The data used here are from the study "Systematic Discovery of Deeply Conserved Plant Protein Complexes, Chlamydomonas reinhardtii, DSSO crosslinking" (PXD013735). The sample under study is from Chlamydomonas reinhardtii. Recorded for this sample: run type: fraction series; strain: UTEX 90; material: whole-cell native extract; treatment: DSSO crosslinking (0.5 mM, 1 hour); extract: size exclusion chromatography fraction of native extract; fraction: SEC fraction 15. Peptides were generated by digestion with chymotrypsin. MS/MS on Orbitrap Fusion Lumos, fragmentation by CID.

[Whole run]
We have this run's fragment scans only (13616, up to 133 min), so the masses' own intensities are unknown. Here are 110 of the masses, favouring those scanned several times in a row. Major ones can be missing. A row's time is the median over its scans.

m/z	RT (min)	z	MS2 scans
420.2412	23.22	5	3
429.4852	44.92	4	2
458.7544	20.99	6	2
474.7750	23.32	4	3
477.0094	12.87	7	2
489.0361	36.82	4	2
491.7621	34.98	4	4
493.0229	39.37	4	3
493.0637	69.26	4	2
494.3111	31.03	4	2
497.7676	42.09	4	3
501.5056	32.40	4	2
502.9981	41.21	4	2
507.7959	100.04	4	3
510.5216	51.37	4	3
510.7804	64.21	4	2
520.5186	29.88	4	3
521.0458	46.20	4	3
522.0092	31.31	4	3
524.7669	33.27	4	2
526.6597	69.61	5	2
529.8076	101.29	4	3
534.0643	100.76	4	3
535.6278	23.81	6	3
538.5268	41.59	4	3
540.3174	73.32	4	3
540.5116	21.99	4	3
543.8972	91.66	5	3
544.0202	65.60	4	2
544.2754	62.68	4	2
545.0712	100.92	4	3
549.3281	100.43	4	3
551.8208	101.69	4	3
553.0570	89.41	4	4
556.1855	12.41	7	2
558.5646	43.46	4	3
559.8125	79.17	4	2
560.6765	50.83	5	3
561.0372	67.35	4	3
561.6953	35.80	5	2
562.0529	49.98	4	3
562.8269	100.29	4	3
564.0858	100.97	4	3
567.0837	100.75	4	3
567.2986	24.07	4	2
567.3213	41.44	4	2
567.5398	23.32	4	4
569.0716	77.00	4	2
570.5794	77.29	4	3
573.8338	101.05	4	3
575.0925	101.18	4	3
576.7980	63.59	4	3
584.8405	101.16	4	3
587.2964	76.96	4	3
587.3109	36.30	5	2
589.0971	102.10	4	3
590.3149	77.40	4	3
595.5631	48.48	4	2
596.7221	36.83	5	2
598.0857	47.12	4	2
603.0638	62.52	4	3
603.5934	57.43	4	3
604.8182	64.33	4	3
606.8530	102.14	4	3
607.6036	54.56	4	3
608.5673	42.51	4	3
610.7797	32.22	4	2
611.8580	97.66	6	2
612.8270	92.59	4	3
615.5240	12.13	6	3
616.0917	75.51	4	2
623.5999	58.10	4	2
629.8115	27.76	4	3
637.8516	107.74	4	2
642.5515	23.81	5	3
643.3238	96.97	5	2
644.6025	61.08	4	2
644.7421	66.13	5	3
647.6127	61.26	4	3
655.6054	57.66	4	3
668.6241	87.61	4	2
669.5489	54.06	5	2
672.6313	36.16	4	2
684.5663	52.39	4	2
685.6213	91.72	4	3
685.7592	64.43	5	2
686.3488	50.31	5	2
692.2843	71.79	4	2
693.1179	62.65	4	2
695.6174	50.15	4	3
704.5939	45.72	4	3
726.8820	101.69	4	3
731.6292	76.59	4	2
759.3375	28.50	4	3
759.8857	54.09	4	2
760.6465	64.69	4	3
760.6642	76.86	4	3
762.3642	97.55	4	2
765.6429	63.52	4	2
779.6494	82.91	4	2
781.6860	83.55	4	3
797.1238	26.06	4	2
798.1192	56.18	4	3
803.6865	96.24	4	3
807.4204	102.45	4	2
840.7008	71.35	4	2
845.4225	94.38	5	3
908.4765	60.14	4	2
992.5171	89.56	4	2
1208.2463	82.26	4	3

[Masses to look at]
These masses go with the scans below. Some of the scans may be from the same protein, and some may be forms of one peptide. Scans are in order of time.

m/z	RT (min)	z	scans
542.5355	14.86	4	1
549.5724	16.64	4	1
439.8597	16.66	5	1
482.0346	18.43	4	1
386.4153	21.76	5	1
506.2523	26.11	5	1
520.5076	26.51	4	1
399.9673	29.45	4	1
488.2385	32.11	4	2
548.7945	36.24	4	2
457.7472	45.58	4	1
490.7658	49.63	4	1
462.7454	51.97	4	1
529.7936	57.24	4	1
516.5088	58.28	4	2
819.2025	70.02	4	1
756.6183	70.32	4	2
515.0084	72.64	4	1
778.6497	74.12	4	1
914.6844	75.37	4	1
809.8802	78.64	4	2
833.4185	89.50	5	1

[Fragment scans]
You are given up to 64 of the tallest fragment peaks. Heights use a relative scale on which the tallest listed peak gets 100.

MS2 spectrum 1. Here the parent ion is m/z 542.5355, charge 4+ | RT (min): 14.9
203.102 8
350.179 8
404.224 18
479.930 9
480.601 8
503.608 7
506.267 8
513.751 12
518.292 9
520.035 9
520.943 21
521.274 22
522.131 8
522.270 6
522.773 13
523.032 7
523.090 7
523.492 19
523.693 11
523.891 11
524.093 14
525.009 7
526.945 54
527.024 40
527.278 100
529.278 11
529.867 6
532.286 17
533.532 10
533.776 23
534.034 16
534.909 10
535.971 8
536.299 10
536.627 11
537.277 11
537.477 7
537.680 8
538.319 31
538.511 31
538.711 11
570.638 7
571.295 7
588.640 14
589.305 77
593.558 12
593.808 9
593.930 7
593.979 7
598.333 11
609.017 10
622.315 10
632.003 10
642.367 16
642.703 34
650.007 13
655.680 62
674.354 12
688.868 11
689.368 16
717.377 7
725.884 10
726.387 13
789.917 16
Call: TTAIQKGDHKAGEIQGQTRQ, probable, 90%
Protein: Elongation factor Tu, chloroplastic (CHLRE_12g498600v5, A0A2K3D3E1)
Ion assignments: 404.22: y3, 532.29: y4, 589.31: y5, 632.00: y17³⁺, 655.68: y18³⁺, 689.37: y19³⁺, 203.10: b2, 725.88: b14²⁺, 789.92: b15²⁺, 526.95: b15³⁺, 588.64: b17³⁺, 622.32: b18³⁺, 674.35: b19³⁺, 571.30: y5-H2O, 350.18: y6-H2O²⁺, 527.28: b15³⁺+i, 726.39: b14²⁺+i

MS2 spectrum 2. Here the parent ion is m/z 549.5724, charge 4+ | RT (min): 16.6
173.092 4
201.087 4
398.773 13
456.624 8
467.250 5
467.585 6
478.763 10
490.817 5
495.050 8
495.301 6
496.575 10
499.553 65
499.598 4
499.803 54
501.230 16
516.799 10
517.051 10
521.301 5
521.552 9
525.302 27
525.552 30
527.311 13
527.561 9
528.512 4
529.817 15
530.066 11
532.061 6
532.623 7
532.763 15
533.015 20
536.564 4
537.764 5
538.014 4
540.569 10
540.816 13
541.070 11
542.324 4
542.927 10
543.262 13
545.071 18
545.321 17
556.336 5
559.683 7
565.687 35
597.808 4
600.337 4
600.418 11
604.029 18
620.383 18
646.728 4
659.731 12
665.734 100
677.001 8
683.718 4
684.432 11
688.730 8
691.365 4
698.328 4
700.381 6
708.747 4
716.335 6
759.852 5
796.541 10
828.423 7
Call: AEGKDAQKKKMPSPVKRALL, secure, 99%
Protein: Uncharacterized protein (CHLRE_12g494750v5, A8JDN4)
Ion assignments: 600.42: y5, 796.54: y7, 398.77: y7²⁺, 490.82: y9²⁺, 556.34: y10²⁺, 620.38: y11²⁺, 684.43: y12²⁺, 456.62: y12³⁺, 565.69: y15³⁺, 604.03: y16³⁺, 646.73: y17³⁺, 665.73: y18³⁺, 499.55: y18⁴⁺, 708.75: y19³⁺, 201.09: b2, 501.23: b5, 828.42: b8, 478.76: b9²⁺, 467.25: b13³⁺, 499.60: b14³⁺, 532.62: b15³⁺, 688.73: b19³⁺, 691.37: b13-H2O²⁺, 173.09: a2, 545.07: precursor-H2O⁴⁺, 545.32: precursor-NH3⁴⁺, 467.59: b13³⁺+i, 499.80: y18⁴⁺+i

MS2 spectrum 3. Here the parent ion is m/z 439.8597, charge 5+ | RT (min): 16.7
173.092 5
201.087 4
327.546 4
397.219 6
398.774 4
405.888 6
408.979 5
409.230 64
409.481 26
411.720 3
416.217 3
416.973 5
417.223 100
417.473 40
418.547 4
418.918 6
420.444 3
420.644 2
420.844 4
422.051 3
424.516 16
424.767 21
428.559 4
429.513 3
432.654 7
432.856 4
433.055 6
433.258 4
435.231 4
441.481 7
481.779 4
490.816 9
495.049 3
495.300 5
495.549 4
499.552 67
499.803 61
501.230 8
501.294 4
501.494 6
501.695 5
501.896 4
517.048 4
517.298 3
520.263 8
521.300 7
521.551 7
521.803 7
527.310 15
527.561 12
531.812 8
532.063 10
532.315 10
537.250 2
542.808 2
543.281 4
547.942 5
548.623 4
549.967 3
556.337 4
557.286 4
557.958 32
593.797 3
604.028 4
Call: AEGKDAQKKKMPSPVKRALL, uncertain, 40%; or other, uncertain, 60%
Protein: Uncharacterized protein (CHLRE_12g494750v5, A8JDN4), if the peptide is right
Ion assignments: 398.77: y7²⁺, 490.82: y9²⁺, 327.55: y9³⁺, 556.34: y10²⁺, 604.03: y16³⁺, 201.09: b2, 501.23: b5, 542.81: b10²⁺, 405.89: b11³⁺, 173.09: a2

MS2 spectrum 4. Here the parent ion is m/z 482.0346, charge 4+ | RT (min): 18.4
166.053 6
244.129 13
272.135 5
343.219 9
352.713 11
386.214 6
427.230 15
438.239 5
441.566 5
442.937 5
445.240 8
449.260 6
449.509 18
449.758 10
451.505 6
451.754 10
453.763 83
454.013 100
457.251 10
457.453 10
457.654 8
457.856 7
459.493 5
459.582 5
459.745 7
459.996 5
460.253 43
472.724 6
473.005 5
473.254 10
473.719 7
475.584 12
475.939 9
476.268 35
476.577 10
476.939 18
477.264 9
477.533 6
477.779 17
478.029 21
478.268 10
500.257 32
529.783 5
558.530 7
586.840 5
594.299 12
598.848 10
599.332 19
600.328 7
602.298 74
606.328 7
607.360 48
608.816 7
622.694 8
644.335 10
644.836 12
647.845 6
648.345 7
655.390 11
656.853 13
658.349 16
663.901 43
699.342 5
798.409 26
Call: RTQNVLGEKGRRIREL, probable, 90%
Protein: 40S ribosomal protein S3 (CHLRE_02g102250v5, A0A2K3E2C7)
Ion assignments: 343.22: y8³⁺, 607.36: y10²⁺, 663.90: y11²⁺, 442.94: y11³⁺, 386.21: b3, 500.26: b4, 598.85: y10-NH3²⁺, 655.39: y11-NH3²⁺, 477.53: precursor-H2O⁴⁺, 477.78: precursor-NH3⁴⁺, 478.03: precursor-NH3⁴⁺+i

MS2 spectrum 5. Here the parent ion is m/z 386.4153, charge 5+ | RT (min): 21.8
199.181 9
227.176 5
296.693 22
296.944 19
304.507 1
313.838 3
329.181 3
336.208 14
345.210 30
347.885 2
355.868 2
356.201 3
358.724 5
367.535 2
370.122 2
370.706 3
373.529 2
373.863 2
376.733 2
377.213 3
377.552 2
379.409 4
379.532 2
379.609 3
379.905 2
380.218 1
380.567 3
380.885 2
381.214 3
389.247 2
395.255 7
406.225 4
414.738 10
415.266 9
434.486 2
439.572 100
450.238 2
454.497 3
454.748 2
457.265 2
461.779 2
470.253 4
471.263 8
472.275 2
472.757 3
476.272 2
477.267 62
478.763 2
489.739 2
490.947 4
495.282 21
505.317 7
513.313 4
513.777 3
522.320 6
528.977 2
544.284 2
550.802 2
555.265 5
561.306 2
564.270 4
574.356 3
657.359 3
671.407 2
Call: LGNGRLEAQC[+57.0215]IDGKKRL, probable, 90%
Protein: Uncharacterized protein (CHLRE_02g103550v5, A8I4H4)
Ion assignments: 358.72: y6²⁺, 415.27: y7²⁺, 495.28: y8²⁺, 370.71: b7²⁺, 406.23: b8²⁺, 470.25: b9²⁺, 550.80: y9-NH3²⁺

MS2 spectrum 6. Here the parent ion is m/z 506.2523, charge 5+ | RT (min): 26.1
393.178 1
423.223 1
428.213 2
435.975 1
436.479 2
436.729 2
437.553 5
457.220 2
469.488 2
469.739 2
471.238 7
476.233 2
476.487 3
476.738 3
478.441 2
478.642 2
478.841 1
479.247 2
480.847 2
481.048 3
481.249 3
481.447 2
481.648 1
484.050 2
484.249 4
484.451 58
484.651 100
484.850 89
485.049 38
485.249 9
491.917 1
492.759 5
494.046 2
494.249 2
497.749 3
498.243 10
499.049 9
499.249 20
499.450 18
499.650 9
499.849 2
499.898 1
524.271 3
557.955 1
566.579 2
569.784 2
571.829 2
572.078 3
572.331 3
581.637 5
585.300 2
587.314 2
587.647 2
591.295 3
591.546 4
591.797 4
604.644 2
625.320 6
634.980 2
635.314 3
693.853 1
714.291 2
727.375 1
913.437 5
Call: MDRAKEERERGVTIAC[+57.0215]TTKEF, probable, 90%
Protein: Elongation factor Tu, chloroplastic (CHLRE_12g498600v5, A0A2K3D3E1)
Ion assignments: 423.22: y3, 524.27: y4, 625.32: y5, 393.18: y6²⁺, 585.30: y10²⁺, 557.96: b14³⁺, 581.64: b15³⁺, 634.98: b16³⁺, 476.23: y8-H2O²⁺, 635.31: b16³⁺+i

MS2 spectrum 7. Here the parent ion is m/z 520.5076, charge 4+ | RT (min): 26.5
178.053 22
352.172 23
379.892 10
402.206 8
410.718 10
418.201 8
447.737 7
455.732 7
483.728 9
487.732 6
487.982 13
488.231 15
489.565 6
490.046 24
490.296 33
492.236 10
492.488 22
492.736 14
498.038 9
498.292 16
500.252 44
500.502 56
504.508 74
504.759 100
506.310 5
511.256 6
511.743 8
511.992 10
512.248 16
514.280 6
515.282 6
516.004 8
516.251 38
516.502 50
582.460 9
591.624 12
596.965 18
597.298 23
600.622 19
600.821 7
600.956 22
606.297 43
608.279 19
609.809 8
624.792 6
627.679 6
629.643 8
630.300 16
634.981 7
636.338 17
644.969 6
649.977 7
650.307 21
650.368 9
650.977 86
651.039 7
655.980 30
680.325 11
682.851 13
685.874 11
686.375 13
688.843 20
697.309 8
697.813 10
Call: KKERYDEIANEM[+15.9949]RHML, uncertain, 60%; or KKERYDEIANEMRHM[+15.9949]L, outside chance, 25%; or other, outside chance, 15%
Protein: Elongation factor Tu, chloroplastic (CHLRE_12g498600v5, A0A2K3D3E1)
Ion assignments (top candidate): 352.17: y5²⁺, 630.30: y10²⁺, 608.28: y14³⁺, 650.98: y15³⁺, 410.72: b6²⁺, 688.84: b11²⁺, 606.30: b14³⁺, 649.98: b15³⁺, 402.21: b6-NH3²⁺, 680.33: b11-NH3²⁺, 504.51: precursor-CH4SO⁴⁺, 516.00: precursor-H2O⁴⁺, 516.25: precursor-NH3⁴⁺, 504.76: precursor-CH4SO⁴⁺+i, 516.50: precursor-NH3⁴⁺+i

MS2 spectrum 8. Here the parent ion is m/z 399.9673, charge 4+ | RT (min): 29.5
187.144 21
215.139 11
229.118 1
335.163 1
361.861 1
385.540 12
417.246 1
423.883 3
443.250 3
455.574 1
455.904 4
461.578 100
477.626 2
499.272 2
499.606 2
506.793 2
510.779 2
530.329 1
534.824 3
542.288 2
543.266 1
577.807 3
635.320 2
Call: TIIDAPGHRDFIKN, probable, 90%
Protein: Elongation factor Tu, chloroplastic (CHLRE_12g498600v5, A0A2K3D3E1)
Ion assignments: 542.29: y9²⁺, 361.86: y9³⁺, 577.81: y10²⁺, 385.54: y10³⁺, 635.32: y11²⁺, 423.88: y11³⁺, 461.58: y12³⁺, 499.27: y13³⁺, 215.14: b2, 443.25: b4, 187.14: a2, 229.12: internal ID, 499.61: y13³⁺+i

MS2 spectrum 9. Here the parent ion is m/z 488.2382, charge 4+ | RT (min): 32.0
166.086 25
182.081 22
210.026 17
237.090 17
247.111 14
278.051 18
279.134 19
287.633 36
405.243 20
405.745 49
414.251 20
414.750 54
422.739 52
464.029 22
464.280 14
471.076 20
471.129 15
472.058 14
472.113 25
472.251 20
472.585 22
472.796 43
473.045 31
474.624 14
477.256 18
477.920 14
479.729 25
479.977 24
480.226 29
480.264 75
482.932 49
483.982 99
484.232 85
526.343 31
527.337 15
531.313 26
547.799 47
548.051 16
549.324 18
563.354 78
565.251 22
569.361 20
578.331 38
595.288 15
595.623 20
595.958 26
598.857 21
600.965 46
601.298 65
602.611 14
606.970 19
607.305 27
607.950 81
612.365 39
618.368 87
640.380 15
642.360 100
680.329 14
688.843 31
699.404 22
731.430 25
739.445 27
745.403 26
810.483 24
Call: FKYLPRAYADGSNDYVA, outside chance, 25%; or other, favoured, 75%
Ion assignments: 483.98: precursor-NH3⁴⁺, 484.23: precursor-NH3⁴⁺+i

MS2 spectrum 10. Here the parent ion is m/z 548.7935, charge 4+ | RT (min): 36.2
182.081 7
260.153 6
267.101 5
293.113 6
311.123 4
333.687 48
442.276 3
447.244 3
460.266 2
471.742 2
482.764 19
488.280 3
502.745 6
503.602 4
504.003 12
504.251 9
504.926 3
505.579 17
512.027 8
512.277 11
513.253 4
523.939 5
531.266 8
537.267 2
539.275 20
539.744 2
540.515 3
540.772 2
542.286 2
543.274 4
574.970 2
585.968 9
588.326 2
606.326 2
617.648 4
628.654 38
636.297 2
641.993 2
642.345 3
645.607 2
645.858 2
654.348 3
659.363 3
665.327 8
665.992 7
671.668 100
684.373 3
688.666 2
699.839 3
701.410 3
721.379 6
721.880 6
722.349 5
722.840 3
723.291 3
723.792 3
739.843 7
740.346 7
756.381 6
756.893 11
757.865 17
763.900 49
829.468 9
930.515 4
Call: IRAEVDRVSGQLSDSRTRF, uncertain, 60%; or other, uncertain, 40%
Protein: Splicing factor 3B subunit 3 (CHLRE_08g372800v5, A0A2K3DHC5), if the peptide is right
Ion assignments: 333.69: y5²⁺, 503.60: y13³⁺, 574.97: y15³⁺, 684.37: b6, 606.33: b11²⁺, 763.90: b14²⁺

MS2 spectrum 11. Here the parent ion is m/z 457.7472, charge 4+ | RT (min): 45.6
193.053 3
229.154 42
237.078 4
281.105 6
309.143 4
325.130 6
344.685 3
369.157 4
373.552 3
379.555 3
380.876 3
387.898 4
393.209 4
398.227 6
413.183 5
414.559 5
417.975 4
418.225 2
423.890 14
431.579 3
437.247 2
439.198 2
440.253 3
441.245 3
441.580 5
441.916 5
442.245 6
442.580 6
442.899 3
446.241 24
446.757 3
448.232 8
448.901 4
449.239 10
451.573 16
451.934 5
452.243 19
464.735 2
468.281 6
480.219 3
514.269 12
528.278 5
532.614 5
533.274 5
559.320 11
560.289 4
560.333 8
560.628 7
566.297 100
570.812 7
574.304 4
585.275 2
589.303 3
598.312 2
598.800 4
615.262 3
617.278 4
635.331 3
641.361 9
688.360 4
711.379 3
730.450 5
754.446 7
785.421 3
Call: LSDAGHHPIVLEGRDVL, probable, 85%; or other, outside chance, 15%
Protein: Phytoene dehydrogenase (PDS, Q6J213)
Ion assignments: 559.32: y5, 688.36: y6, 344.69: y6²⁺, 464.74: b9²⁺, 514.27: b10²⁺, 570.81: b11²⁺, 380.88: b11³⁺, 635.33: b12²⁺, 423.89: b12³⁺, 442.90: b13³⁺, 533.27: b15³⁺, 566.30: b16³⁺, 442.25: y8-NH3²⁺

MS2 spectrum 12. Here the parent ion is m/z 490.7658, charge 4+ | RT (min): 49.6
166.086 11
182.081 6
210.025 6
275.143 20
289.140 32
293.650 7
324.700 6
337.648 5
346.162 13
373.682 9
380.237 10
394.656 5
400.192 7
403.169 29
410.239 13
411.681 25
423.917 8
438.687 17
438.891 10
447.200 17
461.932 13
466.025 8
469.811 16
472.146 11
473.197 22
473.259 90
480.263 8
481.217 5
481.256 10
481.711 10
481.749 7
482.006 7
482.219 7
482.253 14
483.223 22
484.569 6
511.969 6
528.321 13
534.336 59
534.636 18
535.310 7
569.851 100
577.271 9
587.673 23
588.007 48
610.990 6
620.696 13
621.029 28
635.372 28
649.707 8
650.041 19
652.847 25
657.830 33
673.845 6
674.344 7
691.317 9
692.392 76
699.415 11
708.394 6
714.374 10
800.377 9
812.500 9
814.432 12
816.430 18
Call: VHNPENMAEAQLLPRKL, probable, 90%
Protein: Uncharacterized protein (CHLRE_06g307750v5, A8IMR9)
Ion assignments: 469.81: y8²⁺, 534.34: y9²⁺, 569.85: y10²⁺, 380.24: y10³⁺, 635.37: y11²⁺, 423.92: y11³⁺, 692.39: y12²⁺, 461.93: y12³⁺, 577.27: b5, 289.14: b5²⁺, 691.32: b6, 346.16: b6²⁺, 411.68: b7²⁺, 447.20: b8²⁺, 337.65: b6-NH3²⁺, 403.17: b7-NH3²⁺, 438.69: b8-NH3²⁺

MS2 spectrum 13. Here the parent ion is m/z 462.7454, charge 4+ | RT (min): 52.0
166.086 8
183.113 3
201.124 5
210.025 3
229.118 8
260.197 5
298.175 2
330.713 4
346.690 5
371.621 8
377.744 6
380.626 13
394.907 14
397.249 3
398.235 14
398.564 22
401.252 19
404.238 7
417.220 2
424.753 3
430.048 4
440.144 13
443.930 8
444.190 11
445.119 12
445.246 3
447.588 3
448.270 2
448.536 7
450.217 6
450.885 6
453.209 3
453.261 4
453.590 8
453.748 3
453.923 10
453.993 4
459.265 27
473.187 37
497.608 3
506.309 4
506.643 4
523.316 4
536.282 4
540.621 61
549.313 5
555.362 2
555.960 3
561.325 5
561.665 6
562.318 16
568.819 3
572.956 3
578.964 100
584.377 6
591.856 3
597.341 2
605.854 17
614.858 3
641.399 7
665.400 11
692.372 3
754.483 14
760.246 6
Call: LDEDLRISRGDKGNLF, probable, 90%
Protein: Plastid lipid-associated protein/fibrillin conserved domain-containing protein (CHLRE_03g188650v5, A0A2K3DY62)
Ion assignments: 166.09: y1, 459.27: y12³⁺, 497.61: y13³⁺, 540.62: y14³⁺, 578.96: y15³⁺, 229.12: b2, 473.19: b4, 201.12: a2

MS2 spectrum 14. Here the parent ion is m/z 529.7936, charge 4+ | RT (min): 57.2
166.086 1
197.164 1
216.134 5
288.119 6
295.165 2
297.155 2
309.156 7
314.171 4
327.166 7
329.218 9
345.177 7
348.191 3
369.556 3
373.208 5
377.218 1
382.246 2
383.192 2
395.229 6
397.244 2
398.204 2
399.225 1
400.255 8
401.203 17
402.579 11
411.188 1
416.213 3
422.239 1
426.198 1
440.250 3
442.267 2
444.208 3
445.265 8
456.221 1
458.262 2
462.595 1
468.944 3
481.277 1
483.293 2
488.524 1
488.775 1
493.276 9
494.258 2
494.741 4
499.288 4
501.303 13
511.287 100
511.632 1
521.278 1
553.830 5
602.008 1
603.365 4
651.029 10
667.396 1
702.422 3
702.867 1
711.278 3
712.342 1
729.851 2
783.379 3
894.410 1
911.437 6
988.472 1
Call: RRERLPANLVQAQRDFF, probable, 90%
Protein: 6-phosphogluconate dehydrogenase, decarboxylating (CHLRE_12g526800v5, A8J5F7)
Ion assignments: 166.09: y1, 712.34: y5, 783.38: y6, 911.44: y7, 456.22: y7²⁺, 553.83: b9²⁺, 369.56: b9³⁺, 603.37: b10²⁺, 402.58: b10³⁺, 667.40: b11²⁺, 445.27: b11³⁺, 468.94: b12³⁺, 511.63: b13³⁺, 602.01: b15³⁺, 651.03: b16³⁺, 894.41: y7-NH3, 488.78: b8-NH3²⁺

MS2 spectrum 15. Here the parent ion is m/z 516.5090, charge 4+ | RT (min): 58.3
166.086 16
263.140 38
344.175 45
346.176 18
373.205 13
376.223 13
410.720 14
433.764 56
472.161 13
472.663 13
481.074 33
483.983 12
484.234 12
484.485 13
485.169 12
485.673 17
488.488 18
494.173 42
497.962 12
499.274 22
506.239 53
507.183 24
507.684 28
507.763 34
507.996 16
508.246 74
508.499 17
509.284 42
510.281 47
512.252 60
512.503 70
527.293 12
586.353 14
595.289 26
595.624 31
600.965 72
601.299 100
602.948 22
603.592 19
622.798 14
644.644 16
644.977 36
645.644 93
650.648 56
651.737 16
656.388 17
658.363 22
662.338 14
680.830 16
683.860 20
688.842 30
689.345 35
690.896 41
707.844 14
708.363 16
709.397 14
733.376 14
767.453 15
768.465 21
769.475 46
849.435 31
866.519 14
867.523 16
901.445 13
Call: KKERYDEIANEMRHML, probable, 85%; or other, outside chance, 15%
Protein: Elongation factor Tu, chloroplastic (CHLRE_12g498600v5, A0A2K3D3E1)
Ion assignments: 263.14: y2, 344.18: y5²⁺, 602.95: y14³⁺, 645.64: y15³⁺, 484.49: y15⁴⁺, 410.72: b6²⁺, 688.84: b11²⁺, 600.97: b14³⁺, 644.64: b15³⁺, 512.25: precursor-NH3⁴⁺, 512.50: precursor-NH3⁴⁺+i, 601.30: b14³⁺+i, 644.98: b15³⁺+i, 689.35: b11²⁺+i

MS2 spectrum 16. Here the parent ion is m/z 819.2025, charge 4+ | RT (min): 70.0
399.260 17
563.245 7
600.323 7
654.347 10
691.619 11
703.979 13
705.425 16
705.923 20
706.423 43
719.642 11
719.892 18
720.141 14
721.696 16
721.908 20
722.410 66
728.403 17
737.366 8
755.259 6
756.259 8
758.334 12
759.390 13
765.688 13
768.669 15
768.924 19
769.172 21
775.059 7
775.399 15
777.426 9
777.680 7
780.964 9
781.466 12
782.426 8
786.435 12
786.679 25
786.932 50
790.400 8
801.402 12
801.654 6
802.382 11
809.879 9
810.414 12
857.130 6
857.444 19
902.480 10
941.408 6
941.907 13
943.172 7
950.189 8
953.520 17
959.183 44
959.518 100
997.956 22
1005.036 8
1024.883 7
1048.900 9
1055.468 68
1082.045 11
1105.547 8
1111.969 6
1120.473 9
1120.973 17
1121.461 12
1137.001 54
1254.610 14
Call: TDRIKEAQEKTGLQDGVRTGTGLLHGIPVAL, uncertain, 60%; or other, uncertain, 40%
Protein: CoA carboxyltransferase N-terminal domain-containing protein (CHLRE_12g484000v5, A0A2K3D1L8), if the peptide is right
Ion assignments: 399.26: y4, 706.42: y7, 780.96: y16²⁺, 600.32: b10²⁺, 857.44: b15²⁺, 902.48: b25³⁺, 959.18: b27³⁺, 781.47: y16²⁺+i, 959.52: b27³⁺+i

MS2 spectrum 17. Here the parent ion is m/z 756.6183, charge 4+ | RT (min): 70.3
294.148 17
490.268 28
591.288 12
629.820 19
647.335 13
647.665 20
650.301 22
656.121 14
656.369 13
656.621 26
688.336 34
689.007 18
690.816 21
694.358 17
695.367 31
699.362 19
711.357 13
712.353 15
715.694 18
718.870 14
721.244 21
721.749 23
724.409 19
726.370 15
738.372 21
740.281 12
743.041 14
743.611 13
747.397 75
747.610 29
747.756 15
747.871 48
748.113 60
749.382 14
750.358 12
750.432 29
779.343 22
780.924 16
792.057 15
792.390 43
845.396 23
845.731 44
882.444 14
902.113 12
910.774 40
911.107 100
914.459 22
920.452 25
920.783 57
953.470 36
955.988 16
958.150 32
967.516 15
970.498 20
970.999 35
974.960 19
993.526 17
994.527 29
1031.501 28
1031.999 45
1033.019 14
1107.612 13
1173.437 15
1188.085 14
Call: TYDGIEHIKSAIRAAEATSTEEC[+57.0215]PVKM[+15.9949], uncertain, 60%; or other, uncertain, 40%
Protein: S1 motif domain-containing protein (CHLRE_12g490000v5, A0A2K3D261), if the peptide is right
Ion assignments: 294.15: y2, 490.27: y4, 650.30: y5, 779.34: y6, 920.45: y25³⁺, 792.06: b22³⁺, 845.40: b23³⁺, 910.77: b25³⁺, 953.47: b26³⁺, 974.96: y18-H2O²⁺, 955.99: b18-NH3²⁺, 845.73: b23³⁺+i, 911.11: b25³⁺+i, 920.78: y25³⁺+i

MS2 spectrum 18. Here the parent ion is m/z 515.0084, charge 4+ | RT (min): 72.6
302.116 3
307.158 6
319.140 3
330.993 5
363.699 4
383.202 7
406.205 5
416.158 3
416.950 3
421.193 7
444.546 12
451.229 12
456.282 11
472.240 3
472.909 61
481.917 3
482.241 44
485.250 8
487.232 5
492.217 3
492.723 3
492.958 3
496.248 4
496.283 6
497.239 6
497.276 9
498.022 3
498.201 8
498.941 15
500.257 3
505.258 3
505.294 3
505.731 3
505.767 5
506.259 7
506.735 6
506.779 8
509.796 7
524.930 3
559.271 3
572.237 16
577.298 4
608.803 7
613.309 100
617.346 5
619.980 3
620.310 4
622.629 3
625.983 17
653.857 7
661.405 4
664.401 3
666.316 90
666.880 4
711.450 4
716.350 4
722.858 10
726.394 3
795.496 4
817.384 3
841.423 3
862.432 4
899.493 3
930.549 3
Call: VTKDDERMLQDIQRFY, probable, 90%
Protein: RNA helicase (CHLRE_06g298650v5, A0A2K3DQS2)
Ion assignments: 485.25: y3, 613.31: y4, 307.16: y4²⁺, 726.39: y5, 363.70: y5²⁺, 841.42: y6, 500.26: y11³⁺, 559.27: b5, 608.80: b10²⁺, 406.21: b10³⁺, 666.32: b11²⁺, 444.55: b11³⁺, 722.86: b12²⁺, 482.24: b12³⁺, 524.93: b13³⁺, 625.98: b15³⁺

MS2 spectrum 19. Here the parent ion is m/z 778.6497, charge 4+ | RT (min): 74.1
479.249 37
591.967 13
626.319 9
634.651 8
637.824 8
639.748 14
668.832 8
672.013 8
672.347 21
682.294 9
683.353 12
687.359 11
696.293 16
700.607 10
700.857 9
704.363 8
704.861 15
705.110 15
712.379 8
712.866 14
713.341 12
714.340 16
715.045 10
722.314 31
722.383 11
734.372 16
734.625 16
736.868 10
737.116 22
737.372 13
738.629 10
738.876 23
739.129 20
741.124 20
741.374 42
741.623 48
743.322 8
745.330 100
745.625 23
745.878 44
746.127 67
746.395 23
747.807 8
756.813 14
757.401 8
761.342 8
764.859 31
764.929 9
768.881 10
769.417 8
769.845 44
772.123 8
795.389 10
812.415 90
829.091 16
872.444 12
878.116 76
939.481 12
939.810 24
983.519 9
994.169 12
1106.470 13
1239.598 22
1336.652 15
Call: RPDANIRQQAEQHLDQLKQTNFPSYL at M+1, uncertain, 60%; or other, uncertain, 40%
Protein: Importin N-terminal domain-containing protein (CHLRE_01g034000v5, A0A2K3E702), if the peptide is right
Ion assignments: 479.25: y4, 626.32: y5, 704.36: b12²⁺, 672.01: b17³⁺, 757.40: b19³⁺, 829.09: b21³⁺, 878.12: b22³⁺, 939.48: b24³⁺, 672.35: b17³⁺+i, 704.86: b12²⁺+i, 939.81: b24³⁺+i

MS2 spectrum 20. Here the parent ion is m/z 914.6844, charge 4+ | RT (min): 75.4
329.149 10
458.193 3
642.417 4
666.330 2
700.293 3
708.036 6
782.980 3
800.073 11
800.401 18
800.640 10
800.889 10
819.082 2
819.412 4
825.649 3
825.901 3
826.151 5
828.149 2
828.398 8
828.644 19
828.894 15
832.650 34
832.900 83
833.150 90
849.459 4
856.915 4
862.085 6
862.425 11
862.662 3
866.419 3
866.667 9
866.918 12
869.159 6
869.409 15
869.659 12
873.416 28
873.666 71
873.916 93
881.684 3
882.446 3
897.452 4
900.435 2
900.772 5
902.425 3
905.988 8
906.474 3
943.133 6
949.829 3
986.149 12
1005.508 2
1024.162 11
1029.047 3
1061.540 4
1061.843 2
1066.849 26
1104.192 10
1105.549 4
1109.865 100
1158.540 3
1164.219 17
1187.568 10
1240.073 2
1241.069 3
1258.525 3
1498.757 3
Call: KQYGELPEHIRINDTDVIFEGEDKENQEYF, probable, 90%
Protein: Uncharacterized protein (CHLRE_02g103550v5, A8I4H4)
Ion assignments: 329.15: y2, 458.19: y3, 700.29: y5, 1258.53: y10, 1061.54: b18²⁺, 708.04: b18³⁺, 800.07: b20³⁺, 819.08: b21³⁺, 900.44: b23³⁺, 943.13: b24³⁺, 986.15: b25³⁺, 1024.16: b26³⁺, 1066.85: b27³⁺, 1109.87: b28³⁺, 1164.22: b29³⁺, 800.40: b20³⁺+i, 819.41: b21³⁺+i, 900.77: b23³⁺+i

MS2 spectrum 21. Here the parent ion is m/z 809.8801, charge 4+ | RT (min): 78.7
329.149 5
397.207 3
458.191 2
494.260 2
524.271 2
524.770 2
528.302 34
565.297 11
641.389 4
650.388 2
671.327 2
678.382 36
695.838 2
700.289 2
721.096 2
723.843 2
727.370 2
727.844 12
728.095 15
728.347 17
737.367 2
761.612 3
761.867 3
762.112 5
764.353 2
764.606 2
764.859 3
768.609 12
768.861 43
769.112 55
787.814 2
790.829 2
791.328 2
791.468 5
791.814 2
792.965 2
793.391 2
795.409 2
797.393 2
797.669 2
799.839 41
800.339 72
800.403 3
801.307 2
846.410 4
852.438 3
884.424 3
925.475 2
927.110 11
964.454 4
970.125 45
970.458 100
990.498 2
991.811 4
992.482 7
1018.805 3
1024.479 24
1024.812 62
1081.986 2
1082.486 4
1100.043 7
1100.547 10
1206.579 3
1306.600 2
Compared with scan 20, this peptide measures about 419.22 Da lighter. Recurring here: that scan's y2, y3 and y5. Shifted by that mass, divided by the ion's charge: that scan's b25³⁺ to 846.41 (b22³⁺ here), b26³⁺ to 884.42 (b23³⁺ here), b27³⁺ to 927.11 (b24³⁺ here), b28³⁺ to 970.13 (b25³⁺ here), b29³⁺ to 1024.48 (b26³⁺ here).
Call: GELPEHIRINDTDVIFEGEDKENQEYF, probable, 90%
Protein: Uncharacterized protein (CHLRE_02g103550v5, A8I4H4)
Ion assignments: 329.15: y2, 458.19: y3, 700.29: y5, 397.21: b4, 925.48: b16²⁺, 846.41: b22³⁺, 884.42: b23³⁺, 927.11: b24³⁺, 970.13: b25³⁺, 1024.48: b26³⁺, 970.46: b25³⁺+i, 1024.81: b26³⁺+i

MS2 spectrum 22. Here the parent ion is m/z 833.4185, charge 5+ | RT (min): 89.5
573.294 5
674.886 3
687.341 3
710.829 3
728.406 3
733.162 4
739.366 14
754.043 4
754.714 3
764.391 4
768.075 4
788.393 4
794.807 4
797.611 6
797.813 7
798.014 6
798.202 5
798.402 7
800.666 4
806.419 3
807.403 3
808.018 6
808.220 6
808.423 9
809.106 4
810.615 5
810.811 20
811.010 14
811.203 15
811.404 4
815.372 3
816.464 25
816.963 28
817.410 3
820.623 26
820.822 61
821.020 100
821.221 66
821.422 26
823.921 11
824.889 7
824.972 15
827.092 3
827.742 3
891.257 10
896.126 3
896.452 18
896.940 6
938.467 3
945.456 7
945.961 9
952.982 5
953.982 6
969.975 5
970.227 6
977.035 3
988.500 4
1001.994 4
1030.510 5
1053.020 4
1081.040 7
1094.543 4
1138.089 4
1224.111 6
Call: DYNNM[+15.9949]LRRGIIDAVSGIAQGLGDDM[+15.9949]VKNTPAGAASRDRL, uncertain, 60%; or other, uncertain, 40%
Protein: Importin N-terminal domain-containing protein (CHLRE_01g034000v5, A0A2K3E702), if the peptide is right
Ion assignments: 728.41: y14²⁺, 573.29: y16³⁺, 945.46: y18²⁺, 1001.99: y19²⁺, 1030.51: y20²⁺, 687.34: y20³⁺, 1094.54: y21²⁺, 896.13: y27³⁺, 739.37: b12²⁺, 896.45: b16²⁺, 952.98: b17²⁺, 988.50: b18²⁺, 1081.04: b20²⁺, 820.62: precursor-CH4SO⁵⁺, 820.82: precursor-CH4SO⁵⁺+i, 821.02: precursor-CH4SO⁵⁺+2i, 821.22: precursor-CH4SO⁵⁺+3i, 945.96: y18²⁺+i

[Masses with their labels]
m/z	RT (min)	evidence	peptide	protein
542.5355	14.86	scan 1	TTAIQKGDHKAGEIQGQTRQ	Elongation factor Tu, chloroplastic (A0A2K3D3E1)
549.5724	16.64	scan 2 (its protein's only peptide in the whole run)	AEGKDAQKKKMPSPVKRALL	Uncharacterized protein (A8JDN4) (rests on one peptide)
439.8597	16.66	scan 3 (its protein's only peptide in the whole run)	AEGKDAQKKKMPSPVKRALL (only a guess)	Uncharacterized protein (A8JDN4), if the peptide is right (rests on one peptide)
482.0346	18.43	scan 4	RTQNVLGEKGRRIREL	40S ribosomal protein S3 (A0A2K3E2C7)
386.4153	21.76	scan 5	LGNGRLEAQC[+57.0215]IDGKKRL	Uncharacterized protein (A8I4H4)
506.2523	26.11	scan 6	MDRAKEERERGVTIAC[+57.0215]TTKEF	Elongation factor Tu, chloroplastic (A0A2K3D3E1)
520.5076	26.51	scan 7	KKERYDEIANEM[+15.9949]RHML (site uncertain)	Elongation factor Tu, chloroplastic (A0A2K3D3E1)
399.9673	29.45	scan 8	TIIDAPGHRDFIKN	Elongation factor Tu, chloroplastic (A0A2K3D3E1)
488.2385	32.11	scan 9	FKYLPRAYADGSNDYVA (only a guess)	-
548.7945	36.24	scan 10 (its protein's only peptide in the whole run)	IRAEVDRVSGQLSDSRTRF (uncertain)	Splicing factor 3B subunit 3 (A0A2K3DHC5), if the peptide is right (rests on one peptide)
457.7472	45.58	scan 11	LSDAGHHPIVLEGRDVL	PDS
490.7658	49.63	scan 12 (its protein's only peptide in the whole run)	VHNPENMAEAQLLPRKL	Uncharacterized protein (A8IMR9) (rests on one peptide)
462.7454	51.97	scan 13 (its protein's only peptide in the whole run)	LDEDLRISRGDKGNLF	Plastid lipid-associated protein/fibrillin conserved domain-containing protein (A0A2K3DY62) (rests on one peptide)
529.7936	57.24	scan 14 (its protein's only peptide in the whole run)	RRERLPANLVQAQRDFF	6-phosphogluconate dehydrogenase, decarboxylating (A8J5F7) (rests on one peptide)
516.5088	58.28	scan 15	KKERYDEIANEMRHML	Elongation factor Tu, chloroplastic (A0A2K3D3E1)
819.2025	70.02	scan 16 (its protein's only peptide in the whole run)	TDRIKEAQEKTGLQDGVRTGTGLLHGIPVAL (uncertain)	CoA carboxyltransferase N-terminal domain-containing protein (A0A2K3D1L8), if the peptide is right (rests on one peptide)
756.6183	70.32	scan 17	TYDGIEHIKSAIRAAEATSTEEC[+57.0215]PVKM[+15.9949] (uncertain)	S1 motif domain-containing protein (A0A2K3D261), if the peptide is right
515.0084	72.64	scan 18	VTKDDERMLQDIQRFY	RNA helicase (A0A2K3DQS2)
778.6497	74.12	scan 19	RPDANIRQQAEQHLDQLKQTNFPSYL at M+1 (uncertain)	Importin N-terminal domain-containing protein (A0A2K3E702), if the peptide is right
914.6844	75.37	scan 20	KQYGELPEHIRINDTDVIFEGEDKENQEYF	Uncharacterized protein (A8I4H4)
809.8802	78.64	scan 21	GELPEHIRINDTDVIFEGEDKENQEYF	Uncharacterized protein (A8I4H4)
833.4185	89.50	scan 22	DYNNM[+15.9949]LRRGIIDAVSGIAQGLGDDM[+15.9949]VKNTPAGAASRDRL (uncertain)	Importin N-terminal domain-containing protein (A0A2K3E702), if the peptide is right

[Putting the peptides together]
- Scans 1, 6, 7, 8 and 15: 4 peptides of Elongation factor Tu, chloroplastic (CHLRE_12g498600v5, A0A2K3D3E1). These scans cover residues 99-119, 127-140, 162-181 and 209-224 of its 502 residues.
- Scans 5, 20 and 21: 3 peptides of Uncharacterized protein (CHLRE_02g103550v5, A8I4H4). These scans cover residues 42-58 and 104-133 of its 141 residues.